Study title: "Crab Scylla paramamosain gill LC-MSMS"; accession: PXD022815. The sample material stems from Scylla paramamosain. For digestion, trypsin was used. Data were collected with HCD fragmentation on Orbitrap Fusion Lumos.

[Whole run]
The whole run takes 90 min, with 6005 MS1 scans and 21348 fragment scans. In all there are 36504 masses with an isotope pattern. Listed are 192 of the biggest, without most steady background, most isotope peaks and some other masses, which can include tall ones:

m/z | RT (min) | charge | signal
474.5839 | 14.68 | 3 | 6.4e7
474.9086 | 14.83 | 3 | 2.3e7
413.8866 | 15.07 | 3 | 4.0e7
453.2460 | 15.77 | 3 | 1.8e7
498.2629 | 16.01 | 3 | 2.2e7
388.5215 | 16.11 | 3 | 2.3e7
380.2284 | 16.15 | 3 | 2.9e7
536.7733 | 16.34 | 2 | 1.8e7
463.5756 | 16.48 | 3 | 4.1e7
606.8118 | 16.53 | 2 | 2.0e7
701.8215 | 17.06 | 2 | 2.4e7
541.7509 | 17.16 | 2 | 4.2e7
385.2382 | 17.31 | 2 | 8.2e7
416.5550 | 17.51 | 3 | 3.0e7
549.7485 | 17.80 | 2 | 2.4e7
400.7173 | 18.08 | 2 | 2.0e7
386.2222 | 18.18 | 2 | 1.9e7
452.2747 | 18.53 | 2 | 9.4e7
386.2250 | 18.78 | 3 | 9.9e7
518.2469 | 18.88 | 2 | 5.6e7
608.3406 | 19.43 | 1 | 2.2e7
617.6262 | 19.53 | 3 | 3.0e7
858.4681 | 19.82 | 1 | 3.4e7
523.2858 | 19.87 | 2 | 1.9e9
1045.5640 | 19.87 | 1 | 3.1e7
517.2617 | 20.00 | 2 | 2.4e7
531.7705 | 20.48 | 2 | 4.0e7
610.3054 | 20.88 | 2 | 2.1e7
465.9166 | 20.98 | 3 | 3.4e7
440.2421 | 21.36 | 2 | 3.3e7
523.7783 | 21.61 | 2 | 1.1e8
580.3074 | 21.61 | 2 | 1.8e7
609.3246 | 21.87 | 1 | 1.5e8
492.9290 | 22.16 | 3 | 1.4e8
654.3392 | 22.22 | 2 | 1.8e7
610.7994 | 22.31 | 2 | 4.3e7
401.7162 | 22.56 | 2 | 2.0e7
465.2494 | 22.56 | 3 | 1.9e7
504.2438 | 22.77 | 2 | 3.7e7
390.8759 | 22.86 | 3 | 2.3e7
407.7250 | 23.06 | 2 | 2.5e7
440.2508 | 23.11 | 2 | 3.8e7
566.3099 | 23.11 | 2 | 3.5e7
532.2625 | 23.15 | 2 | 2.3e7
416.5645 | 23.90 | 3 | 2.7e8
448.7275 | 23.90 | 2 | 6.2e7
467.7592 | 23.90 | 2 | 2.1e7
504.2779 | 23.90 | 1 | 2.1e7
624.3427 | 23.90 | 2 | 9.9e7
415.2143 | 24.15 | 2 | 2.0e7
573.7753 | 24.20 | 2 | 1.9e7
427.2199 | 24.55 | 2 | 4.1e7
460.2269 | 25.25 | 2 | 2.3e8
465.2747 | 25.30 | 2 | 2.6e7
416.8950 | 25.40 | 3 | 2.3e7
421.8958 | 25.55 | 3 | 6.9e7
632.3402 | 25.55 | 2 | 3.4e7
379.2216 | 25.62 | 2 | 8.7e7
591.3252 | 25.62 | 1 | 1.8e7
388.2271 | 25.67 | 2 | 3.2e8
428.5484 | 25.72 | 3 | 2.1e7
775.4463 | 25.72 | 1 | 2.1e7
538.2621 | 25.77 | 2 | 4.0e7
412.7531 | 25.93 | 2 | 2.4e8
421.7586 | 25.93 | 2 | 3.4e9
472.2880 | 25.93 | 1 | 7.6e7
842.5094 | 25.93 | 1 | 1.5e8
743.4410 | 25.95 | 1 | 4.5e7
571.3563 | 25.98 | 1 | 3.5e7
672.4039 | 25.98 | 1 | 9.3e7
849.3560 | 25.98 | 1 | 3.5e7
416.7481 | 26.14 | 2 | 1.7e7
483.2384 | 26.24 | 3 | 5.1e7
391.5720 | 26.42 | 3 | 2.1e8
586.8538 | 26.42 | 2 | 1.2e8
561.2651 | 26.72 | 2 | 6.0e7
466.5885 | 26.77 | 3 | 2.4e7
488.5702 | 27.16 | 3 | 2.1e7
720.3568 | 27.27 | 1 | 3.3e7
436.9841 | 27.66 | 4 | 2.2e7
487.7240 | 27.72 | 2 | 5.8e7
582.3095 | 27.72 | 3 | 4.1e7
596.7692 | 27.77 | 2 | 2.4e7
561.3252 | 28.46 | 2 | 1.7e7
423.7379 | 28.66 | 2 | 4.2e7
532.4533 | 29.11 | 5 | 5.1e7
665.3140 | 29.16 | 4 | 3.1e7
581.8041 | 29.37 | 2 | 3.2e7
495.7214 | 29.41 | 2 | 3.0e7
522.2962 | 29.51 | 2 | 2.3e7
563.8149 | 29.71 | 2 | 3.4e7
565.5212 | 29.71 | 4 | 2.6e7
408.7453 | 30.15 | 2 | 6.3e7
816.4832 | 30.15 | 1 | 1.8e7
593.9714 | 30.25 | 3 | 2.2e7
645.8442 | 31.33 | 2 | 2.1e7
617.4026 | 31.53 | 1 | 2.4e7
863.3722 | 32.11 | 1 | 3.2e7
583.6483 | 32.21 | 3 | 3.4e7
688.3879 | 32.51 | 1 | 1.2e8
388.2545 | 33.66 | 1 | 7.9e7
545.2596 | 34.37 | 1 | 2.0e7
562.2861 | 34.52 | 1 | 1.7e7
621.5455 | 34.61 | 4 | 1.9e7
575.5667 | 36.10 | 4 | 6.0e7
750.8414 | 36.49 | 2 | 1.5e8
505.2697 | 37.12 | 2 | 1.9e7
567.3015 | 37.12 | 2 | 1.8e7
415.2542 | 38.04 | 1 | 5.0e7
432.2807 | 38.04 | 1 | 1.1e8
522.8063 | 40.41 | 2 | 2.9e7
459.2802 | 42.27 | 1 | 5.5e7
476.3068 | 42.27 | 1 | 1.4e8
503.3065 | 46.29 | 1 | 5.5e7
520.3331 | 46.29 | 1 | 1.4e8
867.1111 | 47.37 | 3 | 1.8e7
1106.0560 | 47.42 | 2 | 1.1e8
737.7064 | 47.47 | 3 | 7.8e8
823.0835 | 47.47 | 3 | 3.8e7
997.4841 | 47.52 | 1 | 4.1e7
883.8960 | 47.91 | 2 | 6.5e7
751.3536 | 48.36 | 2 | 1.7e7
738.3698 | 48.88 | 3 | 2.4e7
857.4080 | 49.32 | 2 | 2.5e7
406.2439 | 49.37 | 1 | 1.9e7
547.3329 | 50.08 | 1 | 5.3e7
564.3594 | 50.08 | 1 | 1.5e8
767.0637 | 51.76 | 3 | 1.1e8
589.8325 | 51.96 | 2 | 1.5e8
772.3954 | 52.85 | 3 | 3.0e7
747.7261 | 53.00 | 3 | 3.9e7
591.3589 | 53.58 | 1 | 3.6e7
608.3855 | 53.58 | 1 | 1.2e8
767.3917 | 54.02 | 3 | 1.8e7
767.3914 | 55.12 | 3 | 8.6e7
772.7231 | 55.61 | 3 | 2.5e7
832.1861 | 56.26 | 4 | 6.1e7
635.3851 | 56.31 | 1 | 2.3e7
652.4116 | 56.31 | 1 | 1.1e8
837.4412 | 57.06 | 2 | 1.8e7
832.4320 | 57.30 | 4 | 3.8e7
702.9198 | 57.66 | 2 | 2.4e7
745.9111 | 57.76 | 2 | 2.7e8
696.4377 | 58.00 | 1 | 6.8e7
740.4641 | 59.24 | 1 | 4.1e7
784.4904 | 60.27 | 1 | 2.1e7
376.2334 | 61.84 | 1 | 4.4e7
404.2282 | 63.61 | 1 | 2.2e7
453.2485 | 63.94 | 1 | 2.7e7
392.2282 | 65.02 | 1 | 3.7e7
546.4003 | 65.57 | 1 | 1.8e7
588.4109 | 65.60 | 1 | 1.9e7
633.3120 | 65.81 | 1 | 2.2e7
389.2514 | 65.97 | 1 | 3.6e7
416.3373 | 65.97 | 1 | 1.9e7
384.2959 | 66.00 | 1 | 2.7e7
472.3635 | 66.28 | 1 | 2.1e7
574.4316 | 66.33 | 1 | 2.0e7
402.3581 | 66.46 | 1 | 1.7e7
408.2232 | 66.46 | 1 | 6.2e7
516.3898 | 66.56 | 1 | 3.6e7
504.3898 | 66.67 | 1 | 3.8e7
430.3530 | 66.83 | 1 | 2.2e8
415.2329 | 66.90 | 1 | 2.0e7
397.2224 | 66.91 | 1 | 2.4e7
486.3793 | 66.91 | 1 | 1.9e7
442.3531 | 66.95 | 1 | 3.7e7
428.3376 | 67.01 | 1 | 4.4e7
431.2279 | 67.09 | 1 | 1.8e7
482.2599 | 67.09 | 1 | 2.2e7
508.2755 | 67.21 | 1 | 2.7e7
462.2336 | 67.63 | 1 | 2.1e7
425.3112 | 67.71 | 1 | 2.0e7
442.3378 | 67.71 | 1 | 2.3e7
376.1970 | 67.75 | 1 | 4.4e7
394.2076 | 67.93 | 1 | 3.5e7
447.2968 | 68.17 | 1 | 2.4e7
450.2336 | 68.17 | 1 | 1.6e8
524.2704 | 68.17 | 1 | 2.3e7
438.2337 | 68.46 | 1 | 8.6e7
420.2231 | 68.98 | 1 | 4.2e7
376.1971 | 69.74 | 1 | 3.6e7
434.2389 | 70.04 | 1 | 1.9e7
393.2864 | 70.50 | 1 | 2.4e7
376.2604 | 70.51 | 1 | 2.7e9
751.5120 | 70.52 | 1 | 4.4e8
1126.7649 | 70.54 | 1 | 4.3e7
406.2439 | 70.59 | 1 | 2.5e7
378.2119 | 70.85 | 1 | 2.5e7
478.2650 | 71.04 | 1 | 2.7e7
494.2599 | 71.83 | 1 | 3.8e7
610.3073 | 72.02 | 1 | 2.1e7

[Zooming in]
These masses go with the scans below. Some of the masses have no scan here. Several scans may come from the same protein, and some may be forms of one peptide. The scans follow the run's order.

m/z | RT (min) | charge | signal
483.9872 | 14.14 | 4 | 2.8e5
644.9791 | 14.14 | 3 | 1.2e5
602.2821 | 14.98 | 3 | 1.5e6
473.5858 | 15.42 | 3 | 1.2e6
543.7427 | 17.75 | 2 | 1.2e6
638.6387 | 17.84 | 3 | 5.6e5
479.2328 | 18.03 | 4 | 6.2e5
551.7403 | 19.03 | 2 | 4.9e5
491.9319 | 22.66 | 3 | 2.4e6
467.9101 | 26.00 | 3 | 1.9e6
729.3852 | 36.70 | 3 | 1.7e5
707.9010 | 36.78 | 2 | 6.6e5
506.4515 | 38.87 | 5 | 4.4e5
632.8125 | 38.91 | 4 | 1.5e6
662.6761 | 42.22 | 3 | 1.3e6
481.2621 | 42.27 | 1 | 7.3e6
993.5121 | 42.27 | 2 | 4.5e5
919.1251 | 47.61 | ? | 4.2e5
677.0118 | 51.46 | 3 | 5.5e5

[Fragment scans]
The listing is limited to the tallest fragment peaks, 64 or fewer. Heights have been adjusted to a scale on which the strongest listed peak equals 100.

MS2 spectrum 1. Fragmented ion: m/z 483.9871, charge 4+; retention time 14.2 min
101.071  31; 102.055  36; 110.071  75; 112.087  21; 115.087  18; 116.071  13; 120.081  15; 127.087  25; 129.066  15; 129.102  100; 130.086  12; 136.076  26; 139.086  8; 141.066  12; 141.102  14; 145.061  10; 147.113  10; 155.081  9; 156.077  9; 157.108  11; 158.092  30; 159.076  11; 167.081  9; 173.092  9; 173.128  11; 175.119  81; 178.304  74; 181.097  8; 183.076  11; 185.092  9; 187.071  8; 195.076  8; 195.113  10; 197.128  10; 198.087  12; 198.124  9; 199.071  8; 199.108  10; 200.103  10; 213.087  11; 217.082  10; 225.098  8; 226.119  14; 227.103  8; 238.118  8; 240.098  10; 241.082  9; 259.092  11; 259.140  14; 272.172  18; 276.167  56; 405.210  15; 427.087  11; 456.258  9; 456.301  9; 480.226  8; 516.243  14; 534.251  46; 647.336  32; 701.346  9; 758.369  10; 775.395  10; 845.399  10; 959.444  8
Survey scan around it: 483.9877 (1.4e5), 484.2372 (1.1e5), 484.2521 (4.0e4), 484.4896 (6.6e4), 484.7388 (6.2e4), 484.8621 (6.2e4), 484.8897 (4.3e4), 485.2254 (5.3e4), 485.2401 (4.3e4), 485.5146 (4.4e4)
Likeliest peptide: KKADEESGNAQQLEETR
Confidence in the match: 0.99
Protein: Myosin motor domain-containing protein (O3P69_018921, A0AAW0SHC1)
Peak annotations:
  175.119 y1
  276.167 y2
  405.210 y3
  534.251 y4
  647.336 y5
  775.395 y6
  129.102 b2 2+
  701.346 b6
  845.399 b8
  959.444 b9
  480.226 b9 2+
  157.108 y1-H2O
  158.092 y1-NH3
  259.140 y2-NH3
  516.243 y4-H2O
  758.369 y6-NH3
  101.071 imm Q
  102.055 imm E
  112.087 imm R-NH3

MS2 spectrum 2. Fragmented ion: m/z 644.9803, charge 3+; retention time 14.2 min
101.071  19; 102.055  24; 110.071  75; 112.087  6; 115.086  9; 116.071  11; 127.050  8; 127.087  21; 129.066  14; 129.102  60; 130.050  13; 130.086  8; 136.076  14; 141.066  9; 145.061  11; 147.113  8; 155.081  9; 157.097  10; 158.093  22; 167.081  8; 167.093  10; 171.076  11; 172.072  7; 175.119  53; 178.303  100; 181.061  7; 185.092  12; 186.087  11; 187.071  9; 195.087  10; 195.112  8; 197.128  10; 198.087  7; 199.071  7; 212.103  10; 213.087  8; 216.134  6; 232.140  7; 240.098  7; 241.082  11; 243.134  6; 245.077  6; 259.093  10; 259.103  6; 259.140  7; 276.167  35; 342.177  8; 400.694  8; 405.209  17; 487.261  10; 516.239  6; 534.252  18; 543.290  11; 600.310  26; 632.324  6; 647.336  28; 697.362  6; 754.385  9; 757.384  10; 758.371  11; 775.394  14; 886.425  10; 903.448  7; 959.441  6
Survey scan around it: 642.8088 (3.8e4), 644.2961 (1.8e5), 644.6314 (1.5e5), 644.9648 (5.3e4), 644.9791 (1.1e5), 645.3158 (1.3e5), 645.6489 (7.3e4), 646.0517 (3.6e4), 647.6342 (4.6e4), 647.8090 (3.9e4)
The same neutral mass as scan 1, at another charge and at about the same time. Recurring here: scan 1's b2 2+, b9, y1, y2, y3, y4, y5 and y6.
Likeliest peptide: KKADEESGNAQQLEETR
Confidence in the match: 0.99
Protein: Myosin motor domain-containing protein (O3P69_018921, A0AAW0SHC1)
Peak annotations:
  175.119 y1
  276.167 y2
  405.209 y3
  534.252 y4
  647.336 y5
  775.394 y6
  903.448 y7
  129.102 b2 2+
  959.441 b9
  158.093 y1-NH3
  259.140 y2-NH3
  516.239 y4-H2O
  757.384 y6-H2O
  758.371 y6-NH3
  886.425 y7-NH3
  259.103 int. SGN
  101.071 imm Q
  102.055 imm E
  112.087 imm R-NH3

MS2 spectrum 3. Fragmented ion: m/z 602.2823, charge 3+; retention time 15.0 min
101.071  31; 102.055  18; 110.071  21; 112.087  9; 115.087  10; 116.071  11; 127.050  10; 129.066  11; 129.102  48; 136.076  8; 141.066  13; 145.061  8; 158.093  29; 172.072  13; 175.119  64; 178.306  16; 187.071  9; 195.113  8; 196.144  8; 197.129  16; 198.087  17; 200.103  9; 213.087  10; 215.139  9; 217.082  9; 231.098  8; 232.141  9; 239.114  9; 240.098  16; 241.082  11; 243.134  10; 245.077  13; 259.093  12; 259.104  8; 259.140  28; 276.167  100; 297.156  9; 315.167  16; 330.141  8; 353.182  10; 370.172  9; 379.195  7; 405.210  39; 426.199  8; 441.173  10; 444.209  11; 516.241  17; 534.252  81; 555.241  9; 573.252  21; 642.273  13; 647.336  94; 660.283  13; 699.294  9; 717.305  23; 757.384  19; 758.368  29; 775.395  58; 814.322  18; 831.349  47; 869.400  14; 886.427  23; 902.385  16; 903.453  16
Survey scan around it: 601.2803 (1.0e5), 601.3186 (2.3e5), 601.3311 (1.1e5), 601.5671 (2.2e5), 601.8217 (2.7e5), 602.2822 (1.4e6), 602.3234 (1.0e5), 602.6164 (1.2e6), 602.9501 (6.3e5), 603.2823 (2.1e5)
Compared with scan 2, the neutral mass is about 128.09 Da lighter. Recurring here: scan 2's y1, y2, y3, y4, y5, y6 and y7. Moved by the same mass: that scan's b9 to 831.349 (b8 here).
Likeliest peptide: KADEESGNAQQLEETR
Confidence in the match: 0.99
Protein: Myosin motor domain-containing protein (O3P69_018921, A0AAW0SHC1)
Peak annotations:
  175.119 y1
  276.167 y2
  405.210 y3
  534.252 y4
  647.336 y5
  775.395 y6
  903.453 y7
  315.167 b3
  444.209 b4
  573.252 b5
  660.283 b6
  717.305 b7
  831.349 b8
  902.385 b9
  158.093 y1-NH3
  259.140 y2-NH3
  516.241 y4-H2O
  757.384 y6-H2O
  758.368 y6-NH3
  379.195 y6-H2O 2+
  886.427 y7-NH3
  297.156 b3-H2O
  426.199 b4-H2O
  555.241 b5-H2O
  642.273 b6-H2O
  699.294 b7-H2O
  814.322 b8-NH3
  127.050 int. SG-H2O
  145.061 int. SG
  172.072 int. GN
  187.071 int. AD
  200.103 int. AQ
  213.087 int. ET-H2O
  215.139 int. LE-CO
  217.082 int. ES
  231.098 int. ET
  241.082 int. EE-H2O
  243.134 int. LE
  245.077 int. DE
  259.093 int. EE
  259.104 int. SGN
  330.141 int. SGNA
  101.071 imm Q
  102.055 imm E
  112.087 imm R-NH3

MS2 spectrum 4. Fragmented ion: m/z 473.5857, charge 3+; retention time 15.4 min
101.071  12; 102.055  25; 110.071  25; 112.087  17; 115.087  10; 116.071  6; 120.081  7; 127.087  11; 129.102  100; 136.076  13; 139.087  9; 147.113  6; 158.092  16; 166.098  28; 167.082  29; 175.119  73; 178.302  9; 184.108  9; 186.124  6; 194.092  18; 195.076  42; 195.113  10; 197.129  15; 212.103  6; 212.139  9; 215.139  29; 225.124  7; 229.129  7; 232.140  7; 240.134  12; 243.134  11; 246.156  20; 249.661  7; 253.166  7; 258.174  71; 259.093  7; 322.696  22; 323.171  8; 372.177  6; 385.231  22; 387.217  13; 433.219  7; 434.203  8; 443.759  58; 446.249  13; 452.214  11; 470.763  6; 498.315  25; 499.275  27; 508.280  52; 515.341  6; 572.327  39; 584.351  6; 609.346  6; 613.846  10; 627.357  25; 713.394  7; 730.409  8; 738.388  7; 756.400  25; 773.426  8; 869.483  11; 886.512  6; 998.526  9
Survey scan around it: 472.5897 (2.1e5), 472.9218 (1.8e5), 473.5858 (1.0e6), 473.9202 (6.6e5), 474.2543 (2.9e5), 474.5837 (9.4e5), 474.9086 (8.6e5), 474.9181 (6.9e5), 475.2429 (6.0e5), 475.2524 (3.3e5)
Likeliest peptide: QM(ox)KELEELRAR
Confidence in the match: 0.99
Protein: Myosin motor domain-containing protein (O3P69_018921, A0AAW0SHC1)
Peak annotations:
  175.119 y1
  246.156 y2
  515.341 y4
  258.174 y4 2+
  322.696 y5 2+
  773.426 y6
  387.217 y6 2+
  886.512 y7
  443.759 y7 2+
  508.280 y8 2+
  572.327 y9 2+
  158.092 y1-NH3
  229.129 y2-NH3
  385.231 y3-NH3
  498.315 y4-NH3
  249.661 y4-NH3 2+
  627.357 y5-NH3
  756.400 y6-NH3
  869.483 y7-NH3
  998.526 y8-NH3
  499.275 y8-H2O 2+
  212.103 b2-CH4SO
  101.071 a1
  215.139 int. EL-CO
  225.124 int. EL-H2O
  243.134 int. EL
  259.093 int. EE
  372.177 int. ELE
  102.055 imm E
  112.087 imm R-NH3

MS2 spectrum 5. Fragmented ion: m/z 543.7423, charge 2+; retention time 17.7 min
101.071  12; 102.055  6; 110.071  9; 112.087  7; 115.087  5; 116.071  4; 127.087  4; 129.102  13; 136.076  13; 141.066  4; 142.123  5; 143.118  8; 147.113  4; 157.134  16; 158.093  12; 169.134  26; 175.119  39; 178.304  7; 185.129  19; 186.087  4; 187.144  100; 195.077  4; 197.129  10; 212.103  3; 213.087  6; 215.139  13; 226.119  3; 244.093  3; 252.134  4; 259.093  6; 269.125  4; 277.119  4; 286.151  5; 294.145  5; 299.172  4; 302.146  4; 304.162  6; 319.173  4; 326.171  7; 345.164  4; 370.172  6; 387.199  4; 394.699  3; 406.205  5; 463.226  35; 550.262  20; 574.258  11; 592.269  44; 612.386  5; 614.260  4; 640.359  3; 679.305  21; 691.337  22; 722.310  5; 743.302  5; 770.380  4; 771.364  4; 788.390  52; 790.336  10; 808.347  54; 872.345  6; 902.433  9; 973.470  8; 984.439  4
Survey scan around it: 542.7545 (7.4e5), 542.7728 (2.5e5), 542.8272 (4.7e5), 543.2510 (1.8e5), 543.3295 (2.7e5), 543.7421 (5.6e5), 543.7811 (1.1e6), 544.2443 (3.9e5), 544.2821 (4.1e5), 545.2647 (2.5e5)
Likeliest peptide: TLEEYM(ox)ER
Confidence in the match: 0.99
Protein: Myosin motor domain-containing protein (O3P69_018921, A0AAW0SHC1)
Peak annotations:
  175.119 y1
  304.162 y2
  614.260 y4
  743.302 y5
  872.345 y6
  215.139 b2
  158.093 y1-NH3
  286.151 y2-H2O
  387.199 y3-CH4SO
  550.262 y4-CH4SO
  679.305 y5-CH4SO
  808.347 y6-CH4SO
  197.129 b2-H2O
  326.171 b3-H2O
  187.144 a2
  102.055 imm E
  112.087 imm R-NH3
  136.076 imm Y

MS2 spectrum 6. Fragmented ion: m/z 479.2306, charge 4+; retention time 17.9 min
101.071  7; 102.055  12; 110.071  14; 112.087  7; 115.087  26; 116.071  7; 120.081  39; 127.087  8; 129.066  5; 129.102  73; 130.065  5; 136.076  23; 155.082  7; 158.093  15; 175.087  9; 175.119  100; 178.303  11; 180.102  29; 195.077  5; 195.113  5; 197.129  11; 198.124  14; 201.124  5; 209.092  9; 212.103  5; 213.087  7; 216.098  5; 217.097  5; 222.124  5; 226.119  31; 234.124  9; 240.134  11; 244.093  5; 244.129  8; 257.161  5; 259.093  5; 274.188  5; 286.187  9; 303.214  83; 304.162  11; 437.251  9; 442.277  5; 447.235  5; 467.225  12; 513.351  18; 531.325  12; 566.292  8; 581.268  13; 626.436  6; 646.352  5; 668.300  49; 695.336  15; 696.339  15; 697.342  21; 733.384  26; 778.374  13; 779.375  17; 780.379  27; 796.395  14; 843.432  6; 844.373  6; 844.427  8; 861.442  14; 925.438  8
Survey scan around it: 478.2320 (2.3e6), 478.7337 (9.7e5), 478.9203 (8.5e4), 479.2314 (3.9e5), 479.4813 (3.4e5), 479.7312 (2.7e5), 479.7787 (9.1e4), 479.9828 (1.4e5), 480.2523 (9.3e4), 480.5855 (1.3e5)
Likeliest peptide: NFDKQLNEEKSNYER
Confidence in the match: 0.99
Protein: Myosin motor domain-containing protein (O3P69_018921, A0AAW0SHC1)
Peak annotations:
  175.119 y1
  304.162 y2
  467.225 y3
  581.268 y4
  668.300 y5
  796.395 y6
  925.438 y7
  158.093 y1-NH3
  779.375 y6-NH3
  234.124 a2
  101.071 imm Q
  102.055 imm E
  112.087 imm R-NH3
  120.081 imm F
  136.076 imm Y

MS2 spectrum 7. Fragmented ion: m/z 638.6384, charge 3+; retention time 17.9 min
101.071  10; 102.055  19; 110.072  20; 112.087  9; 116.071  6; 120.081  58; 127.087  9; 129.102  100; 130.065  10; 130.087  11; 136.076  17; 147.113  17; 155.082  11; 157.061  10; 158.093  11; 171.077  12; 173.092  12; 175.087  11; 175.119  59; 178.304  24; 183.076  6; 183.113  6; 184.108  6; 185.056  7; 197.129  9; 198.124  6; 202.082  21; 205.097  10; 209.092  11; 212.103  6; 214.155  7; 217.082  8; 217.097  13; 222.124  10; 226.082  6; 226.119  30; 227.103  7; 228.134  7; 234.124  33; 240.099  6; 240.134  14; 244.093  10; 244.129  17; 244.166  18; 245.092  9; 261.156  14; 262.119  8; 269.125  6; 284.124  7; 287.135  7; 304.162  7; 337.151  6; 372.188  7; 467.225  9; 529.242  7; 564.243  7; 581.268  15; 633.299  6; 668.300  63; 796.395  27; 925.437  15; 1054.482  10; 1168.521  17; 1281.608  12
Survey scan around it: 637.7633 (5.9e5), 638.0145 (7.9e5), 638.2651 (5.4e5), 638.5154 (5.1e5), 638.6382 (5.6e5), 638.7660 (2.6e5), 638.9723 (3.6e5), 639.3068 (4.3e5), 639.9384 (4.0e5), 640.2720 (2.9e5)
The same neutral mass as scan 6, at another charge and at about the same time. The peaks in common include that scan's y1, y2, y3, y4, y5, y6 and y7.
Likeliest peptide: NFDKQLNEEKSNYER
Confidence in the match: 0.99
Protein: Myosin motor domain-containing protein (O3P69_018921, A0AAW0SHC1)
Peak annotations:
  175.119 y1
  304.162 y2
  467.225 y3
  581.268 y4
  668.300 y5
  796.395 y6
  925.437 y7
  1054.482 y8
  1168.521 y9
  1281.608 y10
  262.119 b2
  633.299 b5
  158.093 y1-NH3
  287.135 y2-NH3
  564.243 y4-NH3
  245.092 b2-NH3
  234.124 a2
  202.082 int. SN
  226.082 int. NE-H2O
  228.134 int. LN
  244.093 int. NE
  244.129 int. DK
  372.188 int. DKQ
  101.071 imm Q
  102.055 imm E
  112.087 imm R-NH3
  120.081 imm F
  136.076 imm Y

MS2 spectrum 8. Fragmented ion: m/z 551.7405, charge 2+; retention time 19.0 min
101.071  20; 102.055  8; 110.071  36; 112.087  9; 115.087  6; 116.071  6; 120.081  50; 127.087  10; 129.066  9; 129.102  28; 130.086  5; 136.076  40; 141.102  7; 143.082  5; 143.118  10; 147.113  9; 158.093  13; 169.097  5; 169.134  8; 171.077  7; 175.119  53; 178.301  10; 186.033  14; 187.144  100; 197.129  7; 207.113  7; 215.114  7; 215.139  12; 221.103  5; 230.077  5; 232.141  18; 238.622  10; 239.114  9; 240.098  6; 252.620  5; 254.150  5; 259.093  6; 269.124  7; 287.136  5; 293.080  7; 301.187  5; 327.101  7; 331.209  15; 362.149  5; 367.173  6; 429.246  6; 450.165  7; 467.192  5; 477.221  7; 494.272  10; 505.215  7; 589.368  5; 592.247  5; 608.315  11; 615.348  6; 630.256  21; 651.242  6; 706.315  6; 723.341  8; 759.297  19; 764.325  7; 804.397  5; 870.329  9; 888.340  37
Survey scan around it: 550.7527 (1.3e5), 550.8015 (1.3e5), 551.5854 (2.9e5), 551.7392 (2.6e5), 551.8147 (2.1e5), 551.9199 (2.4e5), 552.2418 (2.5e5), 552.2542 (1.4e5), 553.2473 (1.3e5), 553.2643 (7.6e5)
Compared with scan 5, this peptide measures about 16.00 Da heavier. Shared peaks include scan 5's b2 and y1. Moved by the same mass: scan 5's y4 to 630.256, y5 to 759.297, y6 to 888.340.
Likeliest peptide: TLEEYM(diox)ER
Confidence in the match: 0.90
Protein: Myosin motor domain-containing protein (O3P69_018921, A0AAW0SHC1)
Peak annotations:
  175.119 y1
  467.192 y3
  630.256 y4
  759.297 y5
  888.340 y6
  215.139 b2
  158.093 y1-NH3
  287.136 y2-NH3
  450.165 y3-NH3
  870.329 y6-H2O
  197.129 b2-H2O
  187.144 a2
  259.093 int. EE
  293.080 int. M(diox)E
  327.101 int. YM(diox)
  102.055 imm E
  112.087 imm R-NH3
  136.076 imm Y

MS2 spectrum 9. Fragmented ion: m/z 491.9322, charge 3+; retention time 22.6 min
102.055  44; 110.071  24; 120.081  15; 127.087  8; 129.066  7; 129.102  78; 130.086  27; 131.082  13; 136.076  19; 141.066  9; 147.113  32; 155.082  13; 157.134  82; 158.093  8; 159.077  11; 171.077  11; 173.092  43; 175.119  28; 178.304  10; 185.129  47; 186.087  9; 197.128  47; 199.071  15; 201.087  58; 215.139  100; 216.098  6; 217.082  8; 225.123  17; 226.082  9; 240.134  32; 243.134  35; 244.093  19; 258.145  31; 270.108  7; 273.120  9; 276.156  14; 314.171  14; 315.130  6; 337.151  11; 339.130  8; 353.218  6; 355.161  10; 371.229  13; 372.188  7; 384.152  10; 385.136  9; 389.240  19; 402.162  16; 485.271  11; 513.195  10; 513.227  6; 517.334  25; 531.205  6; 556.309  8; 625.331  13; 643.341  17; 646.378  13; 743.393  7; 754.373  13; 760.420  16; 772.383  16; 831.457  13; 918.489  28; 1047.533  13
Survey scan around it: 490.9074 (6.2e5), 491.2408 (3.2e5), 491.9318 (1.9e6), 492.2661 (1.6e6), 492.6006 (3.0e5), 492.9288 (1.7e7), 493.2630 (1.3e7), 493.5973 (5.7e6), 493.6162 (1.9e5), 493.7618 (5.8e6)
Likeliest peptide: LAELESANEKLEK
Confidence in the match: 0.99
Protein: Myosin motor domain-containing protein (O3P69_018921, A0AAW0SHC1)
Peak annotations:
  147.113 y1
  276.156 y2
  389.240 y3
  517.334 y4
  646.378 y5
  760.420 y6
  831.457 y7
  918.489 y8
  1047.533 y9
  185.129 b2
  314.171 b3
  129.102 y1-H2O
  130.086 y1-NH3
  258.145 y2-H2O
  371.229 y3-H2O
  743.393 y6-NH3
  157.134 a2
  273.120 int. SAN
  315.130 int. ANE
  372.188 int. NEK
  402.162 int. ESAN
  485.271 int. NEKL
  102.055 imm E

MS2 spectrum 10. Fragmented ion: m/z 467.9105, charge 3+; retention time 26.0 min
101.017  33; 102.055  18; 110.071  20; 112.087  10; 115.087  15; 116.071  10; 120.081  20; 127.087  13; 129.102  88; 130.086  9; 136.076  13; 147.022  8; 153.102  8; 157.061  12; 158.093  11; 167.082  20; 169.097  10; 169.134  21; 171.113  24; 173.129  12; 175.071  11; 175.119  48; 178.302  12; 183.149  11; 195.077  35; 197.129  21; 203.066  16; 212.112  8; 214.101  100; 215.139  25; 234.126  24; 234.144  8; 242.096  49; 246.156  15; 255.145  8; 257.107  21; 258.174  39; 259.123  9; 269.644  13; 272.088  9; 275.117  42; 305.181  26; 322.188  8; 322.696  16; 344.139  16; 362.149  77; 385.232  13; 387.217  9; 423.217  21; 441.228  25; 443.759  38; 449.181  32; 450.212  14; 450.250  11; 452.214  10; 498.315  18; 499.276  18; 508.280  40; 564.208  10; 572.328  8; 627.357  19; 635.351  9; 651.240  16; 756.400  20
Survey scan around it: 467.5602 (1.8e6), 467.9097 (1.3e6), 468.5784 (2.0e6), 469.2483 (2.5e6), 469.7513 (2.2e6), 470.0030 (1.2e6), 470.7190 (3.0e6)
Compared with scan 4, the neutral mass is about 17.03 Da lighter. Recurring here: scan 4's y1, y2, y4 2+, y5 2+, y6 2+, y7 2+, y8 2+ and y9 2+.
Likeliest peptide: (pyro)-QM(ox)KELEELRAR
Confidence in the match: 0.99
Protein: Myosin motor domain-containing protein (O3P69_018921, A0AAW0SHC1)
Peak annotations:
  175.119 y1
  246.156 y2
  258.174 y4 2+
  322.696 y5 2+
  387.217 y6 2+
  443.759 y7 2+
  508.280 y8 2+
  572.328 y9 2+
  158.093 y1-NH3
  385.232 y3-NH3
  498.315 y4-NH3
  627.357 y5-NH3
  756.400 y6-NH3
  499.276 y8-H2O 2+
  195.077 b2-CH4SO
  452.214 b4-CH4SO
  102.055 imm E
  112.087 imm R-NH3

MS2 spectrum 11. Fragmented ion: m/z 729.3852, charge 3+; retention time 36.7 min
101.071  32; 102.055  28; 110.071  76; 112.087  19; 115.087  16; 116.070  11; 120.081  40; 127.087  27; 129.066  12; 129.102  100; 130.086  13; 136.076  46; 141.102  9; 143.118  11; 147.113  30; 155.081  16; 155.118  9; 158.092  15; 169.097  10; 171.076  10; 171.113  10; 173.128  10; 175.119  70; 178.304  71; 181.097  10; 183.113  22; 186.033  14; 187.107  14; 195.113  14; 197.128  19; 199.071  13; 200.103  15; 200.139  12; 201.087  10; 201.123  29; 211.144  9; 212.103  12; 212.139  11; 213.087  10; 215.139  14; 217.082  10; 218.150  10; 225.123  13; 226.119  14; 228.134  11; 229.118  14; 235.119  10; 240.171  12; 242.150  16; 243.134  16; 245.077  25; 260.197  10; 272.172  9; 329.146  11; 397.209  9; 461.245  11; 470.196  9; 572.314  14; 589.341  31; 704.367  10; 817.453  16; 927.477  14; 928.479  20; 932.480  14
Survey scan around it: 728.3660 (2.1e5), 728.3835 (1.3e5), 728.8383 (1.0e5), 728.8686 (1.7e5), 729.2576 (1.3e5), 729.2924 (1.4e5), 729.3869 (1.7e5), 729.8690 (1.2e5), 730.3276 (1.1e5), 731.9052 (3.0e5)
Likeliest peptide: KLQAELEDVQVDIDTNRAK picked at isotope +1
Confidence in the match: 0.80
Next best: KLQAELEDVQ(deam)VDIDTNRAK - 0.05
Deamidation and a 13C precursor both add about 1 Da.
Protein: Myosin motor domain-containing protein (O3P69_018921, A0AAW0SHC1)
Peak annotations, taking the likeliest candidate:
  147.113 y1
  218.150 y2
  589.341 y5
  704.367 y6
  817.453 y7
  932.480 y8
  927.477 b8
  129.102 y1-H2O
  130.086 y1-NH3
  200.139 y2-H2O
  201.123 y2-NH3
  572.314 y5-NH3
  212.139 b4-H2O 2+
  101.071 imm Q
  102.055 imm E
  112.087 imm R-NH3
  928.479 b8 M+1

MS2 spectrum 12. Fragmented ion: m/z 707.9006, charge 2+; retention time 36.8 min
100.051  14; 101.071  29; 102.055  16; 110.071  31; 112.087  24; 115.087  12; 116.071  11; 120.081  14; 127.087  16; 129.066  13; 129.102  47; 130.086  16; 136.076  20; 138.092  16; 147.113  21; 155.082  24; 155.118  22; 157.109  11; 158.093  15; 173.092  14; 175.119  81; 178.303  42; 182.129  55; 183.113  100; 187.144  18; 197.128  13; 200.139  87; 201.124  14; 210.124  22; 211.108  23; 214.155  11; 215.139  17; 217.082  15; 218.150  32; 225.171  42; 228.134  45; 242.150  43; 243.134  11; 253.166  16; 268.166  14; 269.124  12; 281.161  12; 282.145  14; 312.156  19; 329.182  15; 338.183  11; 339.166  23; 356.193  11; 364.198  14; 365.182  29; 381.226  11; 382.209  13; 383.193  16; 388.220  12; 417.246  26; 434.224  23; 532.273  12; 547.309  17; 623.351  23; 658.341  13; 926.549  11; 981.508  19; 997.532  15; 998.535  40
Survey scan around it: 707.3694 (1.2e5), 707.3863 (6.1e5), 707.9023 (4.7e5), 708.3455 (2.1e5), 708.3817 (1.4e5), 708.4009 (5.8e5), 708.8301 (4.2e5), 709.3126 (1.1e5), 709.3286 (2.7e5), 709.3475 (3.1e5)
Likeliest peptide: QVATLQVQLSEAK
Confidence in the match: 0.99
Protein: Myosin motor domain-containing protein (O3P69_018921, A0AAW0SHC1)
Peak annotations:
  147.113 y1
  218.150 y2
  434.224 y4
  547.309 y5
  228.134 b2
  129.102 y1-H2O
  130.086 y1-NH3
  201.124 y2-NH3
  329.182 y3-H2O
  658.341 y6-NH3
  210.124 b2-H2O
  211.108 b2-NH3
  281.161 b3-H2O
  282.145 b3-NH3
  382.209 b4-H2O
  383.193 b4-NH3
  623.351 b6-H2O
  101.071 a1
  200.139 a2
  356.193 int. QVQ
  102.055 imm E

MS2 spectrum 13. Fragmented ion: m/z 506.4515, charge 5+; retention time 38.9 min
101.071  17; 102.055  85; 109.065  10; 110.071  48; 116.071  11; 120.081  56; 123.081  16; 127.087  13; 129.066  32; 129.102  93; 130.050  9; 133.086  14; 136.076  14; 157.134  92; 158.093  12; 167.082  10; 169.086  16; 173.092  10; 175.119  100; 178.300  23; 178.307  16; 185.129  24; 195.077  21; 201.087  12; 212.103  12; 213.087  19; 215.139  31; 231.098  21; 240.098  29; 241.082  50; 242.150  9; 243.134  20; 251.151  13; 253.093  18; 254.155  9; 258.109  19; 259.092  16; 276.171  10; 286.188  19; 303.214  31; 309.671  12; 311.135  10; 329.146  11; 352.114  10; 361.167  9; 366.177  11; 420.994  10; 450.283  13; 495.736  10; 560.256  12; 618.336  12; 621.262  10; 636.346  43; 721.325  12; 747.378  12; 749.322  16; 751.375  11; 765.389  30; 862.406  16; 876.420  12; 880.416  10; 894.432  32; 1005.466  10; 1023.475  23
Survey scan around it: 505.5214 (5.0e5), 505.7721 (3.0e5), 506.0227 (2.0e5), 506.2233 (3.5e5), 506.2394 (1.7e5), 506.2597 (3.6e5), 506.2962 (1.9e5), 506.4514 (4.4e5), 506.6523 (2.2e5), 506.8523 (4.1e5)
Likeliest peptide: ALEQEKDHLQEALEEEEGFKR
Confidence in the match: 0.90
Protein: Myosin motor domain-containing protein (O3P69_018921, A0AAW0SHC1)
Peak annotations:
  175.119 y1
  303.214 y2
  450.283 y3
  254.155 y4 2+
  636.346 y5
  765.389 y6
  894.432 y7
  1023.475 y8
  185.129 b2
  158.093 y1-NH3
  286.188 y2-NH3
  618.336 y5-H2O
  309.671 y5-H2O 2+
  747.378 y6-H2O
  876.420 y7-H2O
  1005.466 y8-H2O
  157.134 a2
  173.092 int. EA-CO
  201.087 int. EA
  215.139 int. LE-CO
  231.098 int. EE-CO
  240.098 int. EQ-H2O
  241.082 int. EE-H2O
  242.150 int. LQ
  243.134 int. LE
  251.151 int. HL
  253.093 int. DH
  258.109 int. EQ
  259.092 int. EE
  276.171 int. FK
  311.135 int. QEA-H2O
  329.146 int. QEA
  366.177 int. DHL
  101.071 imm Q
  102.055 imm E
  110.071 imm H
  120.081 imm F

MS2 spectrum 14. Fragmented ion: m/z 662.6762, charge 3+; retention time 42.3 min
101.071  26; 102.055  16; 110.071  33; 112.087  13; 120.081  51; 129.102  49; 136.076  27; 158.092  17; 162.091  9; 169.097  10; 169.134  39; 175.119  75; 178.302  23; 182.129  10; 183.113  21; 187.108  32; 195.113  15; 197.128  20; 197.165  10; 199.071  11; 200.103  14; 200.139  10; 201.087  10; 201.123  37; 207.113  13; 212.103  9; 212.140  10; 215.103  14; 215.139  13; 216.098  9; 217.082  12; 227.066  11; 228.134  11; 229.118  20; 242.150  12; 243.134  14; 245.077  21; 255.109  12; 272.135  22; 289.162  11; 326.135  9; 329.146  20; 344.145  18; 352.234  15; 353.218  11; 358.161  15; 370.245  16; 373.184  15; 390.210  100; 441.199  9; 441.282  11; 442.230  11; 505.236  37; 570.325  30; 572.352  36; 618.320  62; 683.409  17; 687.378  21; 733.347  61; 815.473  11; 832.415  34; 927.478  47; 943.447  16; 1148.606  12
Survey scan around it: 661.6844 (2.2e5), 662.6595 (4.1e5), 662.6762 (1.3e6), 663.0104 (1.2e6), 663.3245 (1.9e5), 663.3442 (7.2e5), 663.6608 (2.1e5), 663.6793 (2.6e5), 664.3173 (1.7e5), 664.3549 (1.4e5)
Likeliest peptide: KLQAELEDVQVDIDTNR
Confidence in the match: 0.99
Protein: Myosin motor domain-containing protein (O3P69_018921, A0AAW0SHC1)
Peak annotations:
  175.119 y1
  289.162 y2
  390.210 y3
  505.236 y4
  618.320 y5
  733.347 y6
  832.415 y7
  370.245 b3
  441.282 b4
  570.325 b5
  683.409 b6
  927.478 b8
  158.092 y1-NH3
  272.135 y2-NH3
  373.184 y3-NH3
  943.447 y8-NH3
  352.234 b3-H2O
  353.218 b3-NH3
  212.140 b4-H2O 2+
  187.108 int. DV-CO
  199.071 int. DT-H2O
  200.103 int. QA
  200.139 int. VQ-CO
  201.087 int. AE
  201.123 int. DI-CO
  215.103 int. DV
  215.139 int. EL-CO
  216.098 int. TN
  217.082 int. DT
  227.066 int. ED-H2O
  228.134 int. VQ
  229.118 int. DI
  242.150 int. LQ
  243.134 int. EL
  245.077 int. ED
  326.135 int. EDV-H2O
  329.146 int. QAE
  344.145 int. EDV
  358.161 int. LED
  442.230 int. LQAE
  101.071 imm Q
  102.055 imm E
  112.087 imm R-NH3

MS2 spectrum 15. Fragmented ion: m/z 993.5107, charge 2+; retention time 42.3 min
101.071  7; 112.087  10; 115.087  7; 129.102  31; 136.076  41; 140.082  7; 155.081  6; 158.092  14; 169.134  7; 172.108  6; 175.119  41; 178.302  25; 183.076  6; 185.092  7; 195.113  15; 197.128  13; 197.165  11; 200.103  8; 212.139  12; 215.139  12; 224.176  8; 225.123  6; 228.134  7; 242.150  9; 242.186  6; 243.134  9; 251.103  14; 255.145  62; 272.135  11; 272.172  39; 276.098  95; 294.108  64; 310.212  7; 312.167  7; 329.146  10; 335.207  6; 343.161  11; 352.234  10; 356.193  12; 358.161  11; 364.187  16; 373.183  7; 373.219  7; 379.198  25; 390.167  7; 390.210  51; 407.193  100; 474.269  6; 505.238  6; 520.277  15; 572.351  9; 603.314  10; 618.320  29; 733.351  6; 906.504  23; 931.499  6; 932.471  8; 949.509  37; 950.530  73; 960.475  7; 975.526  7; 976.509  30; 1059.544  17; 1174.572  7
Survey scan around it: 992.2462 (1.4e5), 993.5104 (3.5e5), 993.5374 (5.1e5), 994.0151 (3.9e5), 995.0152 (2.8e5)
The same neutral mass as scan 14, at another charge and at about the same time. The peaks in common include that scan's y1, y3, y4, y5 and y6.
Likeliest peptide: KLQAELEDVQVDIDTNR
Confidence in the match: 0.99
Protein: Myosin motor domain-containing protein (O3P69_018921, A0AAW0SHC1)
Peak annotations:
  175.119 y1
  390.210 y3
  505.238 y4
  618.320 y5
  733.351 y6
  960.475 y8
  1059.544 y9
  1174.572 y10
  242.186 b2
  158.092 y1-NH3
  272.135 y2-NH3
  373.183 y3-NH3
  224.176 b2-H2O
  352.234 b3-H2O
  101.071 imm Q
  112.087 imm R-NH3

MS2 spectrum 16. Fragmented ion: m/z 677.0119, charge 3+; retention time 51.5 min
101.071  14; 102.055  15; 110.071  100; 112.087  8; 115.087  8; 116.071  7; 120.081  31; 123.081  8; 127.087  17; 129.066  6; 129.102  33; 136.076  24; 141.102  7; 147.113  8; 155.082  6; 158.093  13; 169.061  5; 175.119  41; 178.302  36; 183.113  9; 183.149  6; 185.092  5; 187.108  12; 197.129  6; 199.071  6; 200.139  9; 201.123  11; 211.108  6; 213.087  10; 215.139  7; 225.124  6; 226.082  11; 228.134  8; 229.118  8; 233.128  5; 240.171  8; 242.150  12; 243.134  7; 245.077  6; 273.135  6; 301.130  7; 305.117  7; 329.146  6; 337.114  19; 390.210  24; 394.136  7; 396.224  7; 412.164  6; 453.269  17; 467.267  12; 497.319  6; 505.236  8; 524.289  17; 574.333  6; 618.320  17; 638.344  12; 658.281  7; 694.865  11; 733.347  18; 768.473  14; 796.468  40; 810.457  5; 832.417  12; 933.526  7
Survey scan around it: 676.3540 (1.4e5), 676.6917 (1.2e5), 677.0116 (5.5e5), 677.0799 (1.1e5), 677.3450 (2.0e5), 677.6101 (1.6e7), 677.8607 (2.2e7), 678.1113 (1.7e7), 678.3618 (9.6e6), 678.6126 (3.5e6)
Likeliest peptide: K(carb)LQAELEDVQVDIDTNR
Confidence in the match: 0.30
Next best: (carb)-KLQAELEDVQVDIDTNR - 0.05
Too few site-determining ions to place the modification firmly.
Protein: Myosin motor domain-containing protein (O3P69_018921, A0AAW0SHC1), if the peptide is right
Peak annotations, taking the likeliest candidate:
  175.119 y1
  390.210 y3
  505.236 y4
  618.320 y5
  733.347 y6
  832.417 y7
  158.093 y1-NH3
  396.224 b3-NH3
  101.071 imm Q
  102.055 imm E
  112.087 imm R-NH3

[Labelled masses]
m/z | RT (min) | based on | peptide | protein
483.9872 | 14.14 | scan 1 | KKADEESGNAQQLEETR | Myosin motor domain-containing protein (A0AAW0SHC1)
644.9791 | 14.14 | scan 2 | KKADEESGNAQQLEETR | Myosin motor domain-containing protein (A0AAW0SHC1)
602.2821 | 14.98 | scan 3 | KADEESGNAQQLEETR | Myosin motor domain-containing protein (A0AAW0SHC1)
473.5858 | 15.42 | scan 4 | QM(ox)KELEELRAR | Myosin motor domain-containing protein (A0AAW0SHC1)
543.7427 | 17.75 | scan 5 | TLEEYM(ox)ER | Myosin motor domain-containing protein (A0AAW0SHC1)
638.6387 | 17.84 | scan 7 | NFDKQLNEEKSNYER | Myosin motor domain-containing protein (A0AAW0SHC1)
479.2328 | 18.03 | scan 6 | NFDKQLNEEKSNYER | Myosin motor domain-containing protein (A0AAW0SHC1)
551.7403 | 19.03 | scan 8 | TLEEYM(diox)ER | Myosin motor domain-containing protein (A0AAW0SHC1)
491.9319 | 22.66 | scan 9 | LAELESANEKLEK | Myosin motor domain-containing protein (A0AAW0SHC1)
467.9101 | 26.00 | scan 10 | (pyro)-QM(ox)KELEELRAR | Myosin motor domain-containing protein (A0AAW0SHC1)
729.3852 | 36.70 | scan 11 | KLQAELEDVQVDIDTNRAK picked at isotope +1 (uncertain) | Myosin motor domain-containing protein (A0AAW0SHC1)
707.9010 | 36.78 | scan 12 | QVATLQVQLSEAK | Myosin motor domain-containing protein (A0AAW0SHC1)
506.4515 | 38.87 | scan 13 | ALEQEKDHLQEALEEEEGFKR | Myosin motor domain-containing protein (A0AAW0SHC1)
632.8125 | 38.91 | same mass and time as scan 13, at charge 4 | ALEQEKDHLQEALEEEEGFKR | Myosin motor domain-containing protein (A0AAW0SHC1)
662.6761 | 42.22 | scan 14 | KLQAELEDVQVDIDTNR | Myosin motor domain-containing protein (A0AAW0SHC1)
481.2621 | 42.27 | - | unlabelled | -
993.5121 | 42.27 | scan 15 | KLQAELEDVQVDIDTNR | Myosin motor domain-containing protein (A0AAW0SHC1)
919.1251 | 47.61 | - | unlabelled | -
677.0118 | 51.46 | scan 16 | K(carb)LQAELEDVQVDIDTNR (only a guess) | Myosin motor domain-containing protein (A0AAW0SHC1), if the peptide is right

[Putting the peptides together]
- Scans 1, 2, 3, 4, 5, 6, 7, 8, 9, 10, 11, 12, 13, 14 and 15: 10 peptides of Myosin motor domain-containing protein (O3P69_018921, A0AAW0SHC1). These scans cover residues 1000-1020, 1025-1054, 1057-1080, 1084-1102, 1112-1126 and 1151-1158 of its 1675 residues. Scan 16 may belong here too.